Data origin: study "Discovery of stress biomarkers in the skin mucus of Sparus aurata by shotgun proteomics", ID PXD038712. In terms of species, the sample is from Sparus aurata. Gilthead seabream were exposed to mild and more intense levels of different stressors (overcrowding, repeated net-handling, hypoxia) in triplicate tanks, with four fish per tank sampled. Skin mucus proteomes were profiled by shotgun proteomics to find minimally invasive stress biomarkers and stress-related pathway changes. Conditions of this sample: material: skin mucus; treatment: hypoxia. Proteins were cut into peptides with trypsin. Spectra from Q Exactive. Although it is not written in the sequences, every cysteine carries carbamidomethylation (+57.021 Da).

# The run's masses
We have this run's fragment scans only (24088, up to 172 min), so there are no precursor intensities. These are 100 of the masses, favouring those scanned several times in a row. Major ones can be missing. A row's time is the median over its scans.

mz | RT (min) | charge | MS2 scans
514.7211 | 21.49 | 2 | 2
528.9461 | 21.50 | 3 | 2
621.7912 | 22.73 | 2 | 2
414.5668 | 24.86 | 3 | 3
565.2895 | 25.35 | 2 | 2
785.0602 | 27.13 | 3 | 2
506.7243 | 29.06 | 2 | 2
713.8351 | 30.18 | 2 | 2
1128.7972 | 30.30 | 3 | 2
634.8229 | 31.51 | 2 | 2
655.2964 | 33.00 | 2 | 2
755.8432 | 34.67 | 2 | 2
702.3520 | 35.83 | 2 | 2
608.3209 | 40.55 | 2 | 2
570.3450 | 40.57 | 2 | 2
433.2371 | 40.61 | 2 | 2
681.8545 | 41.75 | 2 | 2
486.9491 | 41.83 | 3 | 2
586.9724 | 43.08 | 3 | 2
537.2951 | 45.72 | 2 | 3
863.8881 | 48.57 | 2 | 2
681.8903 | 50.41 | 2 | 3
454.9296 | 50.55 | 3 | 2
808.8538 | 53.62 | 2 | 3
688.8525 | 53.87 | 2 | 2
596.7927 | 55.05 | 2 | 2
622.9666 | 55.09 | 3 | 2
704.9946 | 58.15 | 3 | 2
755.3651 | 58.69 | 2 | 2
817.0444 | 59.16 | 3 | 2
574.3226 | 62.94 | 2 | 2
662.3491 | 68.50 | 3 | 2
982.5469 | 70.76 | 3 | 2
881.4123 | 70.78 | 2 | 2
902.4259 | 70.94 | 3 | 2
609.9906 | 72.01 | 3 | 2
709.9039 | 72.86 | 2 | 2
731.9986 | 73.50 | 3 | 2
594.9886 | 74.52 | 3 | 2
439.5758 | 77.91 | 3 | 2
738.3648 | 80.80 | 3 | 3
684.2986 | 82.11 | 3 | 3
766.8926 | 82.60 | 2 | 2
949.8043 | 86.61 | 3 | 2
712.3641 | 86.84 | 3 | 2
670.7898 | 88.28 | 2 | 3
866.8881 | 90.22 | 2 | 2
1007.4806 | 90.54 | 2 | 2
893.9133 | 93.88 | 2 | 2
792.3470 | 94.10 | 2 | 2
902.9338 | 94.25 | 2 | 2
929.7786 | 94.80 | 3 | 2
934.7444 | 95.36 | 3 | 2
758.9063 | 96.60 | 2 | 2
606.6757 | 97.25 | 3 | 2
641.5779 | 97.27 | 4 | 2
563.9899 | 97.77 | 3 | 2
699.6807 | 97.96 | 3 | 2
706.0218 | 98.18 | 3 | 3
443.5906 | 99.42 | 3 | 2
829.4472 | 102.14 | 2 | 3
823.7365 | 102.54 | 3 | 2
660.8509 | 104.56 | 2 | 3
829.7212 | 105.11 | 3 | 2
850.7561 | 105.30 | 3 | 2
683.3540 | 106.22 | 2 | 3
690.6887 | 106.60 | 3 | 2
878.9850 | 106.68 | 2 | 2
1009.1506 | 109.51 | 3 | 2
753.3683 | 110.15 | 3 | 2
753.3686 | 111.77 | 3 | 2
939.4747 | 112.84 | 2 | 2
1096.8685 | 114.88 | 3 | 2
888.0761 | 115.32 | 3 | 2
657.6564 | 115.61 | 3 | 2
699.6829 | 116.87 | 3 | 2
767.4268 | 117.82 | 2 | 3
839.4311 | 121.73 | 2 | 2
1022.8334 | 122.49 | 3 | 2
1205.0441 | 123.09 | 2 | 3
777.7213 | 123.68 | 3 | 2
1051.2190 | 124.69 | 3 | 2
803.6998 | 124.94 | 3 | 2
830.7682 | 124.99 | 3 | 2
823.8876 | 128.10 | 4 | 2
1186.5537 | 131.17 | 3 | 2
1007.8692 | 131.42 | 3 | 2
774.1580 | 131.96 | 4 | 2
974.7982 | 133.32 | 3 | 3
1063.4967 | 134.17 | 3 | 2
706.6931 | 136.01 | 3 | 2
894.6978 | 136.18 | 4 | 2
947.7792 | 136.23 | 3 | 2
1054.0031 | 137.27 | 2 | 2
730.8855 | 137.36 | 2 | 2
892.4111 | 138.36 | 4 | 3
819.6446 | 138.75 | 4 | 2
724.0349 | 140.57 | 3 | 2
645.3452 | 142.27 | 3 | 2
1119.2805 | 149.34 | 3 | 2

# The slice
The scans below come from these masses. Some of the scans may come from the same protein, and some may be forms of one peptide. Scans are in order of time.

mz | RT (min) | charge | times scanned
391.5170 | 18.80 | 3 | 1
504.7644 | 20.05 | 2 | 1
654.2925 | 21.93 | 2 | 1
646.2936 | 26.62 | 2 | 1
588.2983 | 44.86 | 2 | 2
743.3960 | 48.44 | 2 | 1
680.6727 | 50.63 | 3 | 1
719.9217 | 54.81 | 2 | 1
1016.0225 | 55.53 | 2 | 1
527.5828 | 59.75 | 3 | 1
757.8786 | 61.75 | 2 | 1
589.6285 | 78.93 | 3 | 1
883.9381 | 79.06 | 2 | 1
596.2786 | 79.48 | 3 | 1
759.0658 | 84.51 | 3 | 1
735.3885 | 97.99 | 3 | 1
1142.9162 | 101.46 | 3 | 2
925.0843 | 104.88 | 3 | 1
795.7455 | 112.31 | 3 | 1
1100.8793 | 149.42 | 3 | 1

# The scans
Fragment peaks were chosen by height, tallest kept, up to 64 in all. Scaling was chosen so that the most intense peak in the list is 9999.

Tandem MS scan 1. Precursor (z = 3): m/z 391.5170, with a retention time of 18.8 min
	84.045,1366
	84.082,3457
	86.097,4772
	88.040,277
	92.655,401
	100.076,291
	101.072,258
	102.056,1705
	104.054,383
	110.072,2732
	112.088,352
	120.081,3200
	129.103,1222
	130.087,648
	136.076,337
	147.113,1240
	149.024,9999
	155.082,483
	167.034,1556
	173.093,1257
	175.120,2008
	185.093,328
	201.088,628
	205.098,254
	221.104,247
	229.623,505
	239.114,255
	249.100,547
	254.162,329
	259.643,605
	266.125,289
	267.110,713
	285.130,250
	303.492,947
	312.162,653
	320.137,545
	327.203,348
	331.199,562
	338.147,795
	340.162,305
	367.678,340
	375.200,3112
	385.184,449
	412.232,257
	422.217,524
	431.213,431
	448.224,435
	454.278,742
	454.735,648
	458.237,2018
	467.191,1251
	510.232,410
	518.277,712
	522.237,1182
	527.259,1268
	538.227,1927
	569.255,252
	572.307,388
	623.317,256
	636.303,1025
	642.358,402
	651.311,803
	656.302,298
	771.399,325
Proposed peptides:
  AEHEALM(ox)AER (prob. 99%)
From: threonine--tRNA ligase (TARS1, A0A671XGP8)
Peaks accounted for:
immonium E-H2O	84.045
immonium L/I	86.097
immonium E	102.056
immonium M	104.054
immonium H	110.072
immonium R-NH3	112.088
a2	173.093
y1	175.120
b2	201.088
b3-H2O	320.137
b3	338.147
y3	375.200
y4-CH4SO	458.237
b4	467.191
a5	510.232
y4	522.237
b5	538.227
a6	623.317
y6-CH4SO	642.358
b6	651.311
y7-CH4SO	771.399

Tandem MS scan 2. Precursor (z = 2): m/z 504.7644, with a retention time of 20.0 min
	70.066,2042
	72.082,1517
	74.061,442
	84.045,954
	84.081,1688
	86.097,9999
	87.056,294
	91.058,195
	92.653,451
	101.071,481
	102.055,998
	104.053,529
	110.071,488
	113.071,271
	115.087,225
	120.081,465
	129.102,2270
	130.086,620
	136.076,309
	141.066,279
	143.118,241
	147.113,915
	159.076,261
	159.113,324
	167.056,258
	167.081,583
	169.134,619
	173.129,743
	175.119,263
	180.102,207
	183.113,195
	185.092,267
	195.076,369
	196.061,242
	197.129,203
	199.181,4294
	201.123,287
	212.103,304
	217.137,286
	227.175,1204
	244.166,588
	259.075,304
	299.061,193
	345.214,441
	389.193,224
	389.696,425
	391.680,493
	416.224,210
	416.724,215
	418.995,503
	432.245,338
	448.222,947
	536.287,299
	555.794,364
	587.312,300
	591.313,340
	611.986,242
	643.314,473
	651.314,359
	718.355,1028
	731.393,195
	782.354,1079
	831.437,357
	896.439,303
Proposed peptides:
  ILMDNM(ox)KK (prob. 98%)
From: Anterior gradient 2 (AGR2, A0A671U4C8)
Peaks accounted for:
immonium K-NH3	84.081
immonium L/I	86.097
immonium N	87.056
immonium M	104.053
y1-H2O	129.102
y1-NH3	130.086
y1	147.113
a2	199.181
b2	227.175
y6++	391.680
y7-CH4SO++	416.224
y7-CH4SO++ isotope	416.724
y7++	448.222
y4	536.287
y5-CH4SO	587.312
y5	651.314
y6-CH4SO	718.355
y6	782.354
y7-CH4SO	831.437

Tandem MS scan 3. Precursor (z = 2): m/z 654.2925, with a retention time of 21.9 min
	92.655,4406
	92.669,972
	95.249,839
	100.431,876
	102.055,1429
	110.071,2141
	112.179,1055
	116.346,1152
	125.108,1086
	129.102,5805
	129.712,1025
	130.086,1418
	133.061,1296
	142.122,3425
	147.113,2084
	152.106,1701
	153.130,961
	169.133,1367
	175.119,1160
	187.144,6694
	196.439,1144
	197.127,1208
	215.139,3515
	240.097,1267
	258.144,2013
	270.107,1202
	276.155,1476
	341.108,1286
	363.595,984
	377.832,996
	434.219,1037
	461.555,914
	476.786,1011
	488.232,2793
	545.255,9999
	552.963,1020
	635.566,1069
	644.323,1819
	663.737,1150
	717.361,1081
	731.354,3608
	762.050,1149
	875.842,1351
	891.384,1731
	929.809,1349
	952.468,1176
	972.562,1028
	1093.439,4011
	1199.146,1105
Proposed peptides:
  LTSDCSVGPDEK (prob. 99%)
From: a variant or close relative of Zgc:136872 (LOC115565930, A0A671WTC6)
Peaks accounted for:
immonium E	102.055
y1-H2O	129.102
y1-NH3	130.086
y1	147.113
a2	187.144
b2-H2O	197.127
b2	215.139
y2-H2O	258.144
int(GPD)	270.107
y2	276.155
y4	488.232
y5	545.255
y6	644.323
y7	731.354
y8	891.384
y10	1093.439

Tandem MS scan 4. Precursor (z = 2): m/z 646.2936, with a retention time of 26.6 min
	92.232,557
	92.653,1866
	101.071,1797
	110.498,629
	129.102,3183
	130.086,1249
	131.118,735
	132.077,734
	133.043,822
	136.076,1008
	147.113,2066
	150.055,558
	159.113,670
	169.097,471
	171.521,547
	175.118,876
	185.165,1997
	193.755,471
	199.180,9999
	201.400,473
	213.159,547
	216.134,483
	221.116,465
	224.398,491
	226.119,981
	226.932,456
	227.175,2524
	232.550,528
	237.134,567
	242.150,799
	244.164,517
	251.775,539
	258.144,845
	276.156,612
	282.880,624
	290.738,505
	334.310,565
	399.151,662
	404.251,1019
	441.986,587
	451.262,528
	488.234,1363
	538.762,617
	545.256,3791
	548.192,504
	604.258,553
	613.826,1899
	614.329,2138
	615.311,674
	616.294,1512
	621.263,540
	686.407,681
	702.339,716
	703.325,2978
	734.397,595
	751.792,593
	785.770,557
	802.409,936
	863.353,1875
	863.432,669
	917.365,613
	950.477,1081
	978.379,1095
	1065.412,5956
Proposed peptides:
  LLSDCSAGPDEK (prob. 99%)
From: Zgc:136872 (LOC115565930, A0A671WTC6)
Peaks accounted for:
y1-H2O	129.102
y1-NH3	130.086
immonium C(cam)	133.043
y1	147.113
a2	199.180
int(AGP)	226.119
b2	227.175
y2-H2O	258.144
y2	276.156
int(GPDE)	399.151
y4	488.234
y5	545.256
y6	616.294
y7	703.325
y8	863.353
y9	978.379
y10	1065.412

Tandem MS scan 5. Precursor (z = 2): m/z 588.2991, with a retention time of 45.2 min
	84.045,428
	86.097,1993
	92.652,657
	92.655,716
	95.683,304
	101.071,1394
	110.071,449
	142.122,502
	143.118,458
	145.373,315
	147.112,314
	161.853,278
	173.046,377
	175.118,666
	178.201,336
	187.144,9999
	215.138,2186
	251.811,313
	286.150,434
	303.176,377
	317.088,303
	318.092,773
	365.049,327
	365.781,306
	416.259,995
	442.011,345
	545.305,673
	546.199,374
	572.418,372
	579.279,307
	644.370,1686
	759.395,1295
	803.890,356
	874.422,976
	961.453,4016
Proposed peptides:
  TLSDDVEIQR (prob. 99%)
From: Anterior gradient 2 (AGR2, A0A671U4C8)
Peaks accounted for:
immonium E-H2O	84.045
immonium L/I	86.097
immonium Q	101.071
y1	175.118
a2	187.144
b2	215.138
y2-NH3	286.150
y2	303.176
int(SDD)	318.092
y3	416.259
y4	545.305
y5	644.370
y6	759.395
y7	874.422
y8	961.453

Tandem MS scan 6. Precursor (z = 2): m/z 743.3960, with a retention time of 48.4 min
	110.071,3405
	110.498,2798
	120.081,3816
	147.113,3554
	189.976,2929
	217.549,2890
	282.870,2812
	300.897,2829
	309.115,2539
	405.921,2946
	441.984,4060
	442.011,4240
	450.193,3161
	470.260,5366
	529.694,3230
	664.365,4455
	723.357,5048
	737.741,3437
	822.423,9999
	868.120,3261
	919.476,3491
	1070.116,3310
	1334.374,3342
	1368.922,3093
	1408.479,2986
Proposed peptides:
  HGPNGFIVPPPPEK (prob. 90%)
From: Sorting nexin-1 (SNX1, A0A671VPE9)
Peaks accounted for:
immonium H	110.071
immonium F	120.081
y1	147.113
y4	470.260
y6	664.365
b7	723.357
b8	822.423
b9	919.476

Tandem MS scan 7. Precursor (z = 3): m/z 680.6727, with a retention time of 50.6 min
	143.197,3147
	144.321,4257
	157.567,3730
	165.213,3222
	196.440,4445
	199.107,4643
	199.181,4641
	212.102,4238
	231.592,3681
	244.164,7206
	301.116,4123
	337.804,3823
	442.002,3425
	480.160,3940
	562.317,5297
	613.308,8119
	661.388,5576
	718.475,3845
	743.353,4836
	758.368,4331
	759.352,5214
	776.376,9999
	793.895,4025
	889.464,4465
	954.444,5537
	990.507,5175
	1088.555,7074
Proposed peptides:
  VGAHTFPNEPTLQSTDTPK (prob. 90%)
From: ATP synthase complex subunit 8 (ATP8, A0A060VHV8)
Peaks accounted for:
y2	244.164
b6	613.308
y7-H2O	758.368
y7-NH3	759.352
y7	776.376
y8	889.464
y9	990.507

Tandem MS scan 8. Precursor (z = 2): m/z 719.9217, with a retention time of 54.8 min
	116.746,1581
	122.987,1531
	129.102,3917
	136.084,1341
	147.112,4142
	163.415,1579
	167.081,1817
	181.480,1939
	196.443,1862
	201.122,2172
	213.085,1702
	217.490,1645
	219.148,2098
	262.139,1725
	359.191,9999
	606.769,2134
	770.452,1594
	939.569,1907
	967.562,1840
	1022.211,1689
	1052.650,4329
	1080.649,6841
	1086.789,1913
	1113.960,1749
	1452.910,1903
Proposed peptides:
  IRITQGQGLLPDK (prob. 90%)
From: Alcohol dehydrogenase class-3 (P79896)
Peaks accounted for:
y1-H2O	129.102
y1	147.112
int(PD)	213.085
y2	262.139
y3	359.191
a9	939.569
b9	967.562
a10	1052.650
b10	1080.649

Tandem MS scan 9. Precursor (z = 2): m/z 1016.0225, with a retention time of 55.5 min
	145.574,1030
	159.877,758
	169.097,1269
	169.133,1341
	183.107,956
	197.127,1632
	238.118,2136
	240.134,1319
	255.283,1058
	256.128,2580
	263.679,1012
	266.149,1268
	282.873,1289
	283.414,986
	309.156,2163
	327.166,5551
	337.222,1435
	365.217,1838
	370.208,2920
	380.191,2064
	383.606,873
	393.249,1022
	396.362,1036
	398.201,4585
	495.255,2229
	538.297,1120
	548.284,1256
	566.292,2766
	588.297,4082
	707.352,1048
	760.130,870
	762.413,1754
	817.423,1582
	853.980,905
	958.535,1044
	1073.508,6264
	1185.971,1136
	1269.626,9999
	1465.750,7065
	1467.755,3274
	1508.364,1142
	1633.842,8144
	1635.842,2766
Proposed peptides:
  APSAAPAPVPVPASETPSAADK (prob. 90%)
From: Translation initiation factor eIF2B subunit delta (EIF2B4, A0A671V5J2)
Peaks accounted for:
b2	169.097
int(PV-CO)	169.133
int(PV)	197.127
b3-H2O	238.118
int(AAP)	240.134
b3	256.128
int(PAP)	266.149
b4-H2O	309.156
b4	327.166
int(PAPV)	365.217
a5	370.208
b5-H2O	380.191
int(PVPV)	393.249
b5	398.201
b6	495.255
a7	538.297
b7-H2O	548.284
b7	566.292
y6	588.297
b9	762.413
y17++	817.423
b11	958.535
y11	1073.508
y13	1269.626
y15	1465.750
y17	1633.842

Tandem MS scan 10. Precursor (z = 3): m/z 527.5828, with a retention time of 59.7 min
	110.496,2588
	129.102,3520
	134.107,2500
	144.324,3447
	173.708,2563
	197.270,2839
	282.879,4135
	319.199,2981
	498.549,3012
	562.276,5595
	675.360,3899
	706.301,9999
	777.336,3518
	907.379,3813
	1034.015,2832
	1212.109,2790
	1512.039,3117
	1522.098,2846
Proposed peptides:
  RMTMADAELNCIR (prob. 90%)
From: Galactose-specific lectin nattectin-like (LOC115584950, A0A671U3V0)
Peaks accounted for:
y4	562.276
y5	675.360
b6	706.301
b7	777.336

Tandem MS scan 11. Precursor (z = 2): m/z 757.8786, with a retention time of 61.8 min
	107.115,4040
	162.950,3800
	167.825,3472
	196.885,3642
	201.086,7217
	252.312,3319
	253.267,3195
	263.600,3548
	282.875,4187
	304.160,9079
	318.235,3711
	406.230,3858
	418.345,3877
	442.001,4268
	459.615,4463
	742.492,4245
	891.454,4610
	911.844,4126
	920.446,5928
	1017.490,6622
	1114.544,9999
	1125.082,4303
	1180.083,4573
Proposed peptides:
  AELSPPPQYIDER (prob. 90%)
From: threonine--tRNA ligase (TARS1, A0A671XGP8)
Peaks accounted for:
b2	201.086
y2	304.160
y7	920.446
y8	1017.490
y9	1114.544

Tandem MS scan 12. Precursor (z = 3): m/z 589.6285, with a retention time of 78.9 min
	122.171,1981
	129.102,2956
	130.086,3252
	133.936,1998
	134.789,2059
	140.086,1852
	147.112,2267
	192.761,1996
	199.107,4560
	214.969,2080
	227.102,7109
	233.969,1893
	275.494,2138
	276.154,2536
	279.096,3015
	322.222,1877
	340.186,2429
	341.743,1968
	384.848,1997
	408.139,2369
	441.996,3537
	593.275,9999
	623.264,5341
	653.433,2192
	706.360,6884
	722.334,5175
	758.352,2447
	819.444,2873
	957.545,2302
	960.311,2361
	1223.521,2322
Proposed peptides:
  SKYDEVPELLSETEK (prob. 99%)
From: Bifunctional purine biosynthesis protein ATIC (ATIC, A0A671WYC6)
Peaks accounted for:
y1-H2O	129.102
y1-NH3	130.086
y1	147.112
b2-NH3	199.107
int(PE)	227.102
y2	276.154
int(YD)	279.096
int(PEL)	340.186
int(YDE)	408.139
y5	593.275
b5	623.264
y6	706.360
b6	722.334
y7	819.444

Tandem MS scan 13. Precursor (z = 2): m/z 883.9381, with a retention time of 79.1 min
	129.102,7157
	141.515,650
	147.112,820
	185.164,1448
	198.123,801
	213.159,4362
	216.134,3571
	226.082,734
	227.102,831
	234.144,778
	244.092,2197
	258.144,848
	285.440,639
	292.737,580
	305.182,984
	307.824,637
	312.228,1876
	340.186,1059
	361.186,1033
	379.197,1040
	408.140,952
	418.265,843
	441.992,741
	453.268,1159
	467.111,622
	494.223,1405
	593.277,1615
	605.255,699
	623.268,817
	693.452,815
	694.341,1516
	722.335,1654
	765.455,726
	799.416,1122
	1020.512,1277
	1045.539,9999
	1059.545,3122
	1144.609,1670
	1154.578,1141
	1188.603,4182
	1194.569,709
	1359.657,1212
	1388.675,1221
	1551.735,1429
Same neutral mass as scan 12, at another charge and at about the same time. Recurring here: scan 12's b5, b6, y1 and y5.
Proposed peptides:
  SKYDEVPELLSETEK (prob. 99%)
From: Bifunctional purine biosynthesis protein ATIC (ATIC, A0A671WYC6)
Peaks accounted for:
y1-H2O	129.102
y1	147.112
b2-H2O	198.123
b2	216.134
y2-H2O	258.144
int(PEL)	340.186
b3-H2O	361.186
b3	379.197
int(YDE)	408.140
int(PELL)	453.268
b4	494.223
y5	593.277
b5-H2O	605.255
b5	623.268
a6	694.341
b6	722.335
y9	1045.539
y10	1144.609
y12	1388.675
y13	1551.735

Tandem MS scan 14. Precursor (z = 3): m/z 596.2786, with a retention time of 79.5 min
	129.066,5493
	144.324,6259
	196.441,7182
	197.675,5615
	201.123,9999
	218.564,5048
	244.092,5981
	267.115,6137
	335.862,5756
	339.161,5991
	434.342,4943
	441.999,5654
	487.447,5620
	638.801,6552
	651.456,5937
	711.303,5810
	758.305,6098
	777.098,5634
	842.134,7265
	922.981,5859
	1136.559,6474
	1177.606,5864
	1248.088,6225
Proposed peptides:
  GADIMYTGTIDCWRK (prob. 60%)
From: ADP/ATP translocase (si:dkey-251i10.1, A0A671YVT8), if the peptide is right
Peaks accounted for:
b2	129.066
b3	244.092
b4-H2O	339.161
y9	1136.559

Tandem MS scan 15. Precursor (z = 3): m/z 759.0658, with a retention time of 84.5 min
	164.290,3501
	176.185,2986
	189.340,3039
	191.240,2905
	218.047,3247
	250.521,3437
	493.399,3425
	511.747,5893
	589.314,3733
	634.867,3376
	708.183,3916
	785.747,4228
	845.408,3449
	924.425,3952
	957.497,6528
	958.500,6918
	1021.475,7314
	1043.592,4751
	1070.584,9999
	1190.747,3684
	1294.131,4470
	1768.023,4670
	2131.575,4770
Proposed peptides:
  IISREVSDGIIAPGYDEEALK (prob. 90%)
From: Bifunctional purine biosynthesis protein ATIC (ATIC, A0A671WYC6)
Peaks accounted for:
y5	589.314
y8	924.425
b9	957.497
b9 isotope	958.500
y9	1021.475
b10	1070.584

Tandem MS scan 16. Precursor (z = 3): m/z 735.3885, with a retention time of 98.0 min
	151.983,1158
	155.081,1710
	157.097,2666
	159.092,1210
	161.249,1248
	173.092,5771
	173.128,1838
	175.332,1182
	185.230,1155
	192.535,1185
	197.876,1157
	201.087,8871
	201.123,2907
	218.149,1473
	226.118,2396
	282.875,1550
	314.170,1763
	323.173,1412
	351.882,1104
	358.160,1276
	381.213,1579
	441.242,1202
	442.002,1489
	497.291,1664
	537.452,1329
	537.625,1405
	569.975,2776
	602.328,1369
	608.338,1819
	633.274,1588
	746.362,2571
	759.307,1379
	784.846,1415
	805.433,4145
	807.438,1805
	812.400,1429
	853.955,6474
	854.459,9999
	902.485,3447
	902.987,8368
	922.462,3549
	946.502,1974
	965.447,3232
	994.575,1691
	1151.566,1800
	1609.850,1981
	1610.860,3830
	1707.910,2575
Proposed peptides:
  AELSPPPQYIDERLTLYAK (prob. 99%)
From: threonine--tRNA ligase (TARS1, A0A671XGP8)
Peaks accounted for:
a2	173.092
b2	201.087
y2-NH3	201.123
y2	218.149
b3	314.170
int(PPQ)	323.173
int(IDE)	358.160
y3	381.213
y8++	497.291
y13++	805.433
y14++	853.955
y14++ isotope	854.459
y15++	902.485

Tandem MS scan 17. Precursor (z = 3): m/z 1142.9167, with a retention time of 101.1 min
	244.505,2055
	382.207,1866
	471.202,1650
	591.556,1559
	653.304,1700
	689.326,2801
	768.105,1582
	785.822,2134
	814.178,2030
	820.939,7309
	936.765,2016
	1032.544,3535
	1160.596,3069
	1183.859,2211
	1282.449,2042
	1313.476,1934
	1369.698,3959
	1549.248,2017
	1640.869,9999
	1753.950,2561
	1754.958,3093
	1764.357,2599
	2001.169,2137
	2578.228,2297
Proposed peptides:
  SLIGCGTPQGETSANTVLPNGLVQGHAYTVTGVK (prob. 60%)
From: Zgc:136872 (LOC115565930, A0A671WTC6), if the peptide is right
Peaks accounted for:
int(LPNG)	382.207
b7	689.326
y16++	820.939
y10	1032.544
y11	1160.596
y27++	1369.698
y16	1640.869
y17	1753.950
y17 isotope	1754.958

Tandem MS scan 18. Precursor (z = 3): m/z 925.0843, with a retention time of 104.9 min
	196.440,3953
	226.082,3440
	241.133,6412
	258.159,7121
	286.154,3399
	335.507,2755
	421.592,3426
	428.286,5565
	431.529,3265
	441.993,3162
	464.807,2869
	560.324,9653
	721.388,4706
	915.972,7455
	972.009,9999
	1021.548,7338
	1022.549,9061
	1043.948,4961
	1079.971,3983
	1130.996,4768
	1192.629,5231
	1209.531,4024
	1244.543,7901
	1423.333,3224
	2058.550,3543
Proposed peptides:
  WVAGTTAGGCMNNRDSFWTNPQFR (prob. 60%)
From: Zgc:136872 (LOC115565930, A0A671WTC6), if the peptide is right
Peaks accounted for:
a2	258.159
b2	286.154
y17++	1043.948
y22++	1244.543

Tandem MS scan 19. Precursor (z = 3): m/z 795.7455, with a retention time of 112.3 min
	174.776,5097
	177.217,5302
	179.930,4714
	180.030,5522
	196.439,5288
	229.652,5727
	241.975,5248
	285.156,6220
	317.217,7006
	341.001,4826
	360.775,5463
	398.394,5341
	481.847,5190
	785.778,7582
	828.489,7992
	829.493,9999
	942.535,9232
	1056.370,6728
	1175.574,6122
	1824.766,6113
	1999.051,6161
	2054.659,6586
Proposed peptides:
  NGLLTEHYICEINGQNVIGLK (prob. 60%)
From: Syndecan binding protein (syntenin) 2 (sdcbp2, A0A671WV36), if the peptide is right
Peaks accounted for:
b3	285.156
y3	317.217
y8	828.489
y9	942.535

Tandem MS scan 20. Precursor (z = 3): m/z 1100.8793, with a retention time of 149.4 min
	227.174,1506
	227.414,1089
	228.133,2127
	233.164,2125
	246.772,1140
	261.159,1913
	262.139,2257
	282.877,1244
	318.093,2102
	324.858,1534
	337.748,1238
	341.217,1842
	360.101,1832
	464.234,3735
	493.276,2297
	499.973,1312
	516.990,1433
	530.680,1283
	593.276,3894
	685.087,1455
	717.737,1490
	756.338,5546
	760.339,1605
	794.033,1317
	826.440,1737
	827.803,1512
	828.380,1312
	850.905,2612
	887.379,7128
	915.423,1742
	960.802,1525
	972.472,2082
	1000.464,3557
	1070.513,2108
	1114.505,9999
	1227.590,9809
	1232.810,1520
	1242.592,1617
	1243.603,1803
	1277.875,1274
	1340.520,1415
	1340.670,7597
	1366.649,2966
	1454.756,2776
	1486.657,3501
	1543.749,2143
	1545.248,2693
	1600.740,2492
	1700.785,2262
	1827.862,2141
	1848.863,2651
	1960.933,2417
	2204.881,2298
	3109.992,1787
Proposed peptides:
  TLSDDVEIQRALDEDFIILNLMYETTDK (prob. 90%)
From: Anterior gradient 2 (AGR2, A0A671U4C8)
Peaks accounted for:
int(II)	227.174
int(LN)	228.133
int(FI-CO)	233.164
int(FI)	261.159
y2	262.139
int(SDD)	318.093
int(ILN)	341.217
int(DED)	360.101
y4	464.234
y5	593.276
y6	756.338
b7	760.339
b15++	850.905
y7	887.379
b16-H2O++	915.423
b17-NH3++	972.472
y8	1000.464
y9	1114.505
y10	1227.590
y11	1340.670
y26++	1543.749
b15	1700.785
y15-NH3	1827.862
b17	1960.933

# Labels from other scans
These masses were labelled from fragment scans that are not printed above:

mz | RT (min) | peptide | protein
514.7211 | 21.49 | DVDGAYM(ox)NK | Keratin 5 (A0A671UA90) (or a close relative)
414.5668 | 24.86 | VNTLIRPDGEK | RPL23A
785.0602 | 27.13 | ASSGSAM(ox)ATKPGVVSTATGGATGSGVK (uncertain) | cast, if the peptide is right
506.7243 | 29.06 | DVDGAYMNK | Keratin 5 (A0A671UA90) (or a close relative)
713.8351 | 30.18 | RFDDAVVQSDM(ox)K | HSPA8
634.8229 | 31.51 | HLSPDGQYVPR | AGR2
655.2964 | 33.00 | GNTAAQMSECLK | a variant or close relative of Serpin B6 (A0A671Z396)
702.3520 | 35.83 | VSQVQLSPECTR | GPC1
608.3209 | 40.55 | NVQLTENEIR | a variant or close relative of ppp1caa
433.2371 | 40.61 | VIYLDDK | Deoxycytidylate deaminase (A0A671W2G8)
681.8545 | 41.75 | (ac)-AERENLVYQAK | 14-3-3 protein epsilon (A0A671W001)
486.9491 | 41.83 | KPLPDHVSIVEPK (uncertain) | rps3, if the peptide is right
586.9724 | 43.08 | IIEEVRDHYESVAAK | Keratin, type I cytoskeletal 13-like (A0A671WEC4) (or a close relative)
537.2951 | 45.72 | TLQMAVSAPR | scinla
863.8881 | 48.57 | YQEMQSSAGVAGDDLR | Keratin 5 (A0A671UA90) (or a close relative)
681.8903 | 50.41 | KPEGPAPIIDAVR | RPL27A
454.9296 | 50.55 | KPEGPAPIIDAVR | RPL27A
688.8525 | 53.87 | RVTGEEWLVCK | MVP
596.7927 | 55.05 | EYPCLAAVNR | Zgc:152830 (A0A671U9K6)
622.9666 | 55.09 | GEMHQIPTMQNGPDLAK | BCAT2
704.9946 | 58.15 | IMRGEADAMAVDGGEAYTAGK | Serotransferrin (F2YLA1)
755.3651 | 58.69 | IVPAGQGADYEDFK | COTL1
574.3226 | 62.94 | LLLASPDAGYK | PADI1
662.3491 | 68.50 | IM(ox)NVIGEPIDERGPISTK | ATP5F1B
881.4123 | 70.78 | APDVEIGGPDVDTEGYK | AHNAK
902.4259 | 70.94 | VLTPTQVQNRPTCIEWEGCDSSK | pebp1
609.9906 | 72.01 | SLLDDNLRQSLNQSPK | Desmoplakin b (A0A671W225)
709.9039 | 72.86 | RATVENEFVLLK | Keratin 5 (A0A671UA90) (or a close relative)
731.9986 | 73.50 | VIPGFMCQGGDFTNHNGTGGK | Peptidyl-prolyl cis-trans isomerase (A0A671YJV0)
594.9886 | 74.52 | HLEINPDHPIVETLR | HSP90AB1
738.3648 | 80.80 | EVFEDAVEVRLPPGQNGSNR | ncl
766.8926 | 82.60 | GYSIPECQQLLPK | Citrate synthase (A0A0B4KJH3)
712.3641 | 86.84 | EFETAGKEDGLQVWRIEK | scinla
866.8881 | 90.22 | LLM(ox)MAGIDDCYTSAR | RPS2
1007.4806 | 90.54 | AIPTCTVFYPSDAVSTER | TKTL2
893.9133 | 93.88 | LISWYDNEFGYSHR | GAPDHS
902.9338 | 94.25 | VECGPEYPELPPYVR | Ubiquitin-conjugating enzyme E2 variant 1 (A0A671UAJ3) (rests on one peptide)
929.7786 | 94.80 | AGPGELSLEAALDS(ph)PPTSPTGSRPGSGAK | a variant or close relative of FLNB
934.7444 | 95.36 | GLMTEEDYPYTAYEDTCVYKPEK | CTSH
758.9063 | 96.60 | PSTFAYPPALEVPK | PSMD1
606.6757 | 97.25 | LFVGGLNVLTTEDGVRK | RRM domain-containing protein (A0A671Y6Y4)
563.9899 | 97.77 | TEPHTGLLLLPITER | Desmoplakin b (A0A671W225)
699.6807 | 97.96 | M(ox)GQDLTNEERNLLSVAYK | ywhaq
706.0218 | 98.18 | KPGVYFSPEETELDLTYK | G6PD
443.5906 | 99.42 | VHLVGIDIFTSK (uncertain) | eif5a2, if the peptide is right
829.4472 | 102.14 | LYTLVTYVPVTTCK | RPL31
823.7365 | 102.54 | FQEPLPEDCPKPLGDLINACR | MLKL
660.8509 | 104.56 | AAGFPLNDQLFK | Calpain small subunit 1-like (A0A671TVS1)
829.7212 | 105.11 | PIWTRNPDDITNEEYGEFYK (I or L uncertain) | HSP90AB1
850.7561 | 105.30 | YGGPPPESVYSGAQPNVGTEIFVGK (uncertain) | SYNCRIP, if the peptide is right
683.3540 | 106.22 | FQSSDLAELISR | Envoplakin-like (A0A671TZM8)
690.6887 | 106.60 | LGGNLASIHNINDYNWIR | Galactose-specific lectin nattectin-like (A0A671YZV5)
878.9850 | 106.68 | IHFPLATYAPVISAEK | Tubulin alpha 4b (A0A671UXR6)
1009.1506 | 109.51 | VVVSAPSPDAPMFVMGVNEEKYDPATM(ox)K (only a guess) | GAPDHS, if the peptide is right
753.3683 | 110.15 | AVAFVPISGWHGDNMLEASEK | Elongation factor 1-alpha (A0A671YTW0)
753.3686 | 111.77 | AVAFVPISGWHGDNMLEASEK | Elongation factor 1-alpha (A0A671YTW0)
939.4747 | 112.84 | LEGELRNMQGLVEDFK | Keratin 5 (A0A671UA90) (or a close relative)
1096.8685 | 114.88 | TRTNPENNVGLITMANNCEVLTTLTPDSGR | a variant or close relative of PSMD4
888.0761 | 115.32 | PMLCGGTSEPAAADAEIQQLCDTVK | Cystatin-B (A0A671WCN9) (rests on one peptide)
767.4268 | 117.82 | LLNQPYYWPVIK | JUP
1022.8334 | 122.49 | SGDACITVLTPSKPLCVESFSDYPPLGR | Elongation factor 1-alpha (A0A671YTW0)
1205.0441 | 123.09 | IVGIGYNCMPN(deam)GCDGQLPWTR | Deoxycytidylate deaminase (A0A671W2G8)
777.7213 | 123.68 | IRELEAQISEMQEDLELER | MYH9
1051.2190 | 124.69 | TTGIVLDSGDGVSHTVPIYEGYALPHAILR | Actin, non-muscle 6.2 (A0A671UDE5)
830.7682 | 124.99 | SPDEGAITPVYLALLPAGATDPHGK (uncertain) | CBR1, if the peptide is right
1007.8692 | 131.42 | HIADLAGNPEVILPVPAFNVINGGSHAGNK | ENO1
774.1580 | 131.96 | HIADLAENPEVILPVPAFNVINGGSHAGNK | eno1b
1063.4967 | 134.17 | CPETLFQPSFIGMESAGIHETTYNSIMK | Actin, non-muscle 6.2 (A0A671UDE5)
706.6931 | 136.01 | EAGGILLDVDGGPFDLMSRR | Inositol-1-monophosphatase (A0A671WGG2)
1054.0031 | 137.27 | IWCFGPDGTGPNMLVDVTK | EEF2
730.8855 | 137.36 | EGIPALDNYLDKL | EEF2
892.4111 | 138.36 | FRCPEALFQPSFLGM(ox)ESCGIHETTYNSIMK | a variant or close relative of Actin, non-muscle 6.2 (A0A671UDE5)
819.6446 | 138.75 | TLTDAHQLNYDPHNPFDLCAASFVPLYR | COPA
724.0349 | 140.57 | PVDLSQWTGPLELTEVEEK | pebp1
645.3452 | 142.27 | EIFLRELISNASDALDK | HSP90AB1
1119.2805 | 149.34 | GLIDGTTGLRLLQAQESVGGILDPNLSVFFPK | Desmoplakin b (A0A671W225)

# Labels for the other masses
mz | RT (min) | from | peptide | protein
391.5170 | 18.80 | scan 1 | AEHEALM(ox)AER | TARS1
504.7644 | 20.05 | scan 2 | ILMDNM(ox)KK | AGR2
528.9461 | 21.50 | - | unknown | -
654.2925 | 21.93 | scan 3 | LTSDCSVGPDEK | a variant or close relative of Zgc:136872 (A0A671WTC6)
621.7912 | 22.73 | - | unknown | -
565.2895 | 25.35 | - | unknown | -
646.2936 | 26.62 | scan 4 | LLSDCSAGPDEK | Zgc:136872 (A0A671WTC6)
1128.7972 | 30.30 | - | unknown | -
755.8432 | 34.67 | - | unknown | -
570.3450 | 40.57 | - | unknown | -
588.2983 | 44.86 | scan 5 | TLSDDVEIQR | AGR2
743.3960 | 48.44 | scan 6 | HGPNGFIVPPPPEK | SNX1
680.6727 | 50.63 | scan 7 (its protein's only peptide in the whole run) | VGAHTFPNEPTLQSTDTPK | ATP8 (rests on one peptide)
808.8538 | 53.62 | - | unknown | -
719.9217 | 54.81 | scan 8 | IRITQGQGLLPDK | Alcohol dehydrogenase class-3 (P79896)
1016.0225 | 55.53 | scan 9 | APSAAPAPVPVPASETPSAADK | EIF2B4
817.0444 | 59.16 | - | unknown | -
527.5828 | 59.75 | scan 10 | RMTMADAELNCIR | Galactose-specific lectin nattectin-like (A0A671U3V0)
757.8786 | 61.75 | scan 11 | AELSPPPQYIDER | TARS1
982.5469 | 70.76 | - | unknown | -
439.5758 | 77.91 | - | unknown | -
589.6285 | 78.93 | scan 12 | SKYDEVPELLSETEK | ATIC
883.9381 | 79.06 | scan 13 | SKYDEVPELLSETEK | ATIC
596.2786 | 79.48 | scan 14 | GADIMYTGTIDCWRK (uncertain) | si:dkey-251i10.1, if the peptide is right
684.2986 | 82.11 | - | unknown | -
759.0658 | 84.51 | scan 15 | IISREVSDGIIAPGYDEEALK | ATIC
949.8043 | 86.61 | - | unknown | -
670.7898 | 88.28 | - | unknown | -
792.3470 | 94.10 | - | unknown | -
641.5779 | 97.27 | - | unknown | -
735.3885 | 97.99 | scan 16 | AELSPPPQYIDERLTLYAK | TARS1
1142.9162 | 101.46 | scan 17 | SLIGCGTPQGETSANTVLPNGLVQGHAYTVTGVK (uncertain) | Zgc:136872 (A0A671WTC6), if the peptide is right
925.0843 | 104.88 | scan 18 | WVAGTTAGGCMNNRDSFWTNPQFR (uncertain) | Zgc:136872 (A0A671WTC6), if the peptide is right
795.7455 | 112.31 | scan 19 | NGLLTEHYICEINGQNVIGLK (uncertain) | sdcbp2, if the peptide is right
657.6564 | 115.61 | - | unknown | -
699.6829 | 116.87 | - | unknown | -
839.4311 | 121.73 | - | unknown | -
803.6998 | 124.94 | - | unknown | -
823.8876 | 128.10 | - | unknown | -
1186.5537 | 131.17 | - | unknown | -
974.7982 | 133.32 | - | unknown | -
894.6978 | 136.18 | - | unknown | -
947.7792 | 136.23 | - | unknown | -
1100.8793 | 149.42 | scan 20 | TLSDDVEIQRALDEDFIILNLMYETTDK | AGR2

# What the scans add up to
- Scans 1, 11 and 16: 3 peptides of threonine--tRNA ligase (TARS1, A0A671XGP8). These scans cover residues 43-61 and 64-73 of its 722 residues.
- Scans 2, 5 and 20: 3 peptides of Anterior gradient 2 (AGR2, A0A671U4C8). These scans cover residues 103-130 and 173-180 of its 189 residues.
- Scans 3 and 4: 2 peptides of Zgc:136872 (LOC115565930, A0A671WTC6) or of its close relatives. Scans 17 and 18 may belong here too.
- Scans 12, 13 and 15: 2 peptides of Bifunctional purine biosynthesis protein ATIC (ATIC, A0A671WYC6). These scans cover residues 332-352 and 509-523 of its 591 residues.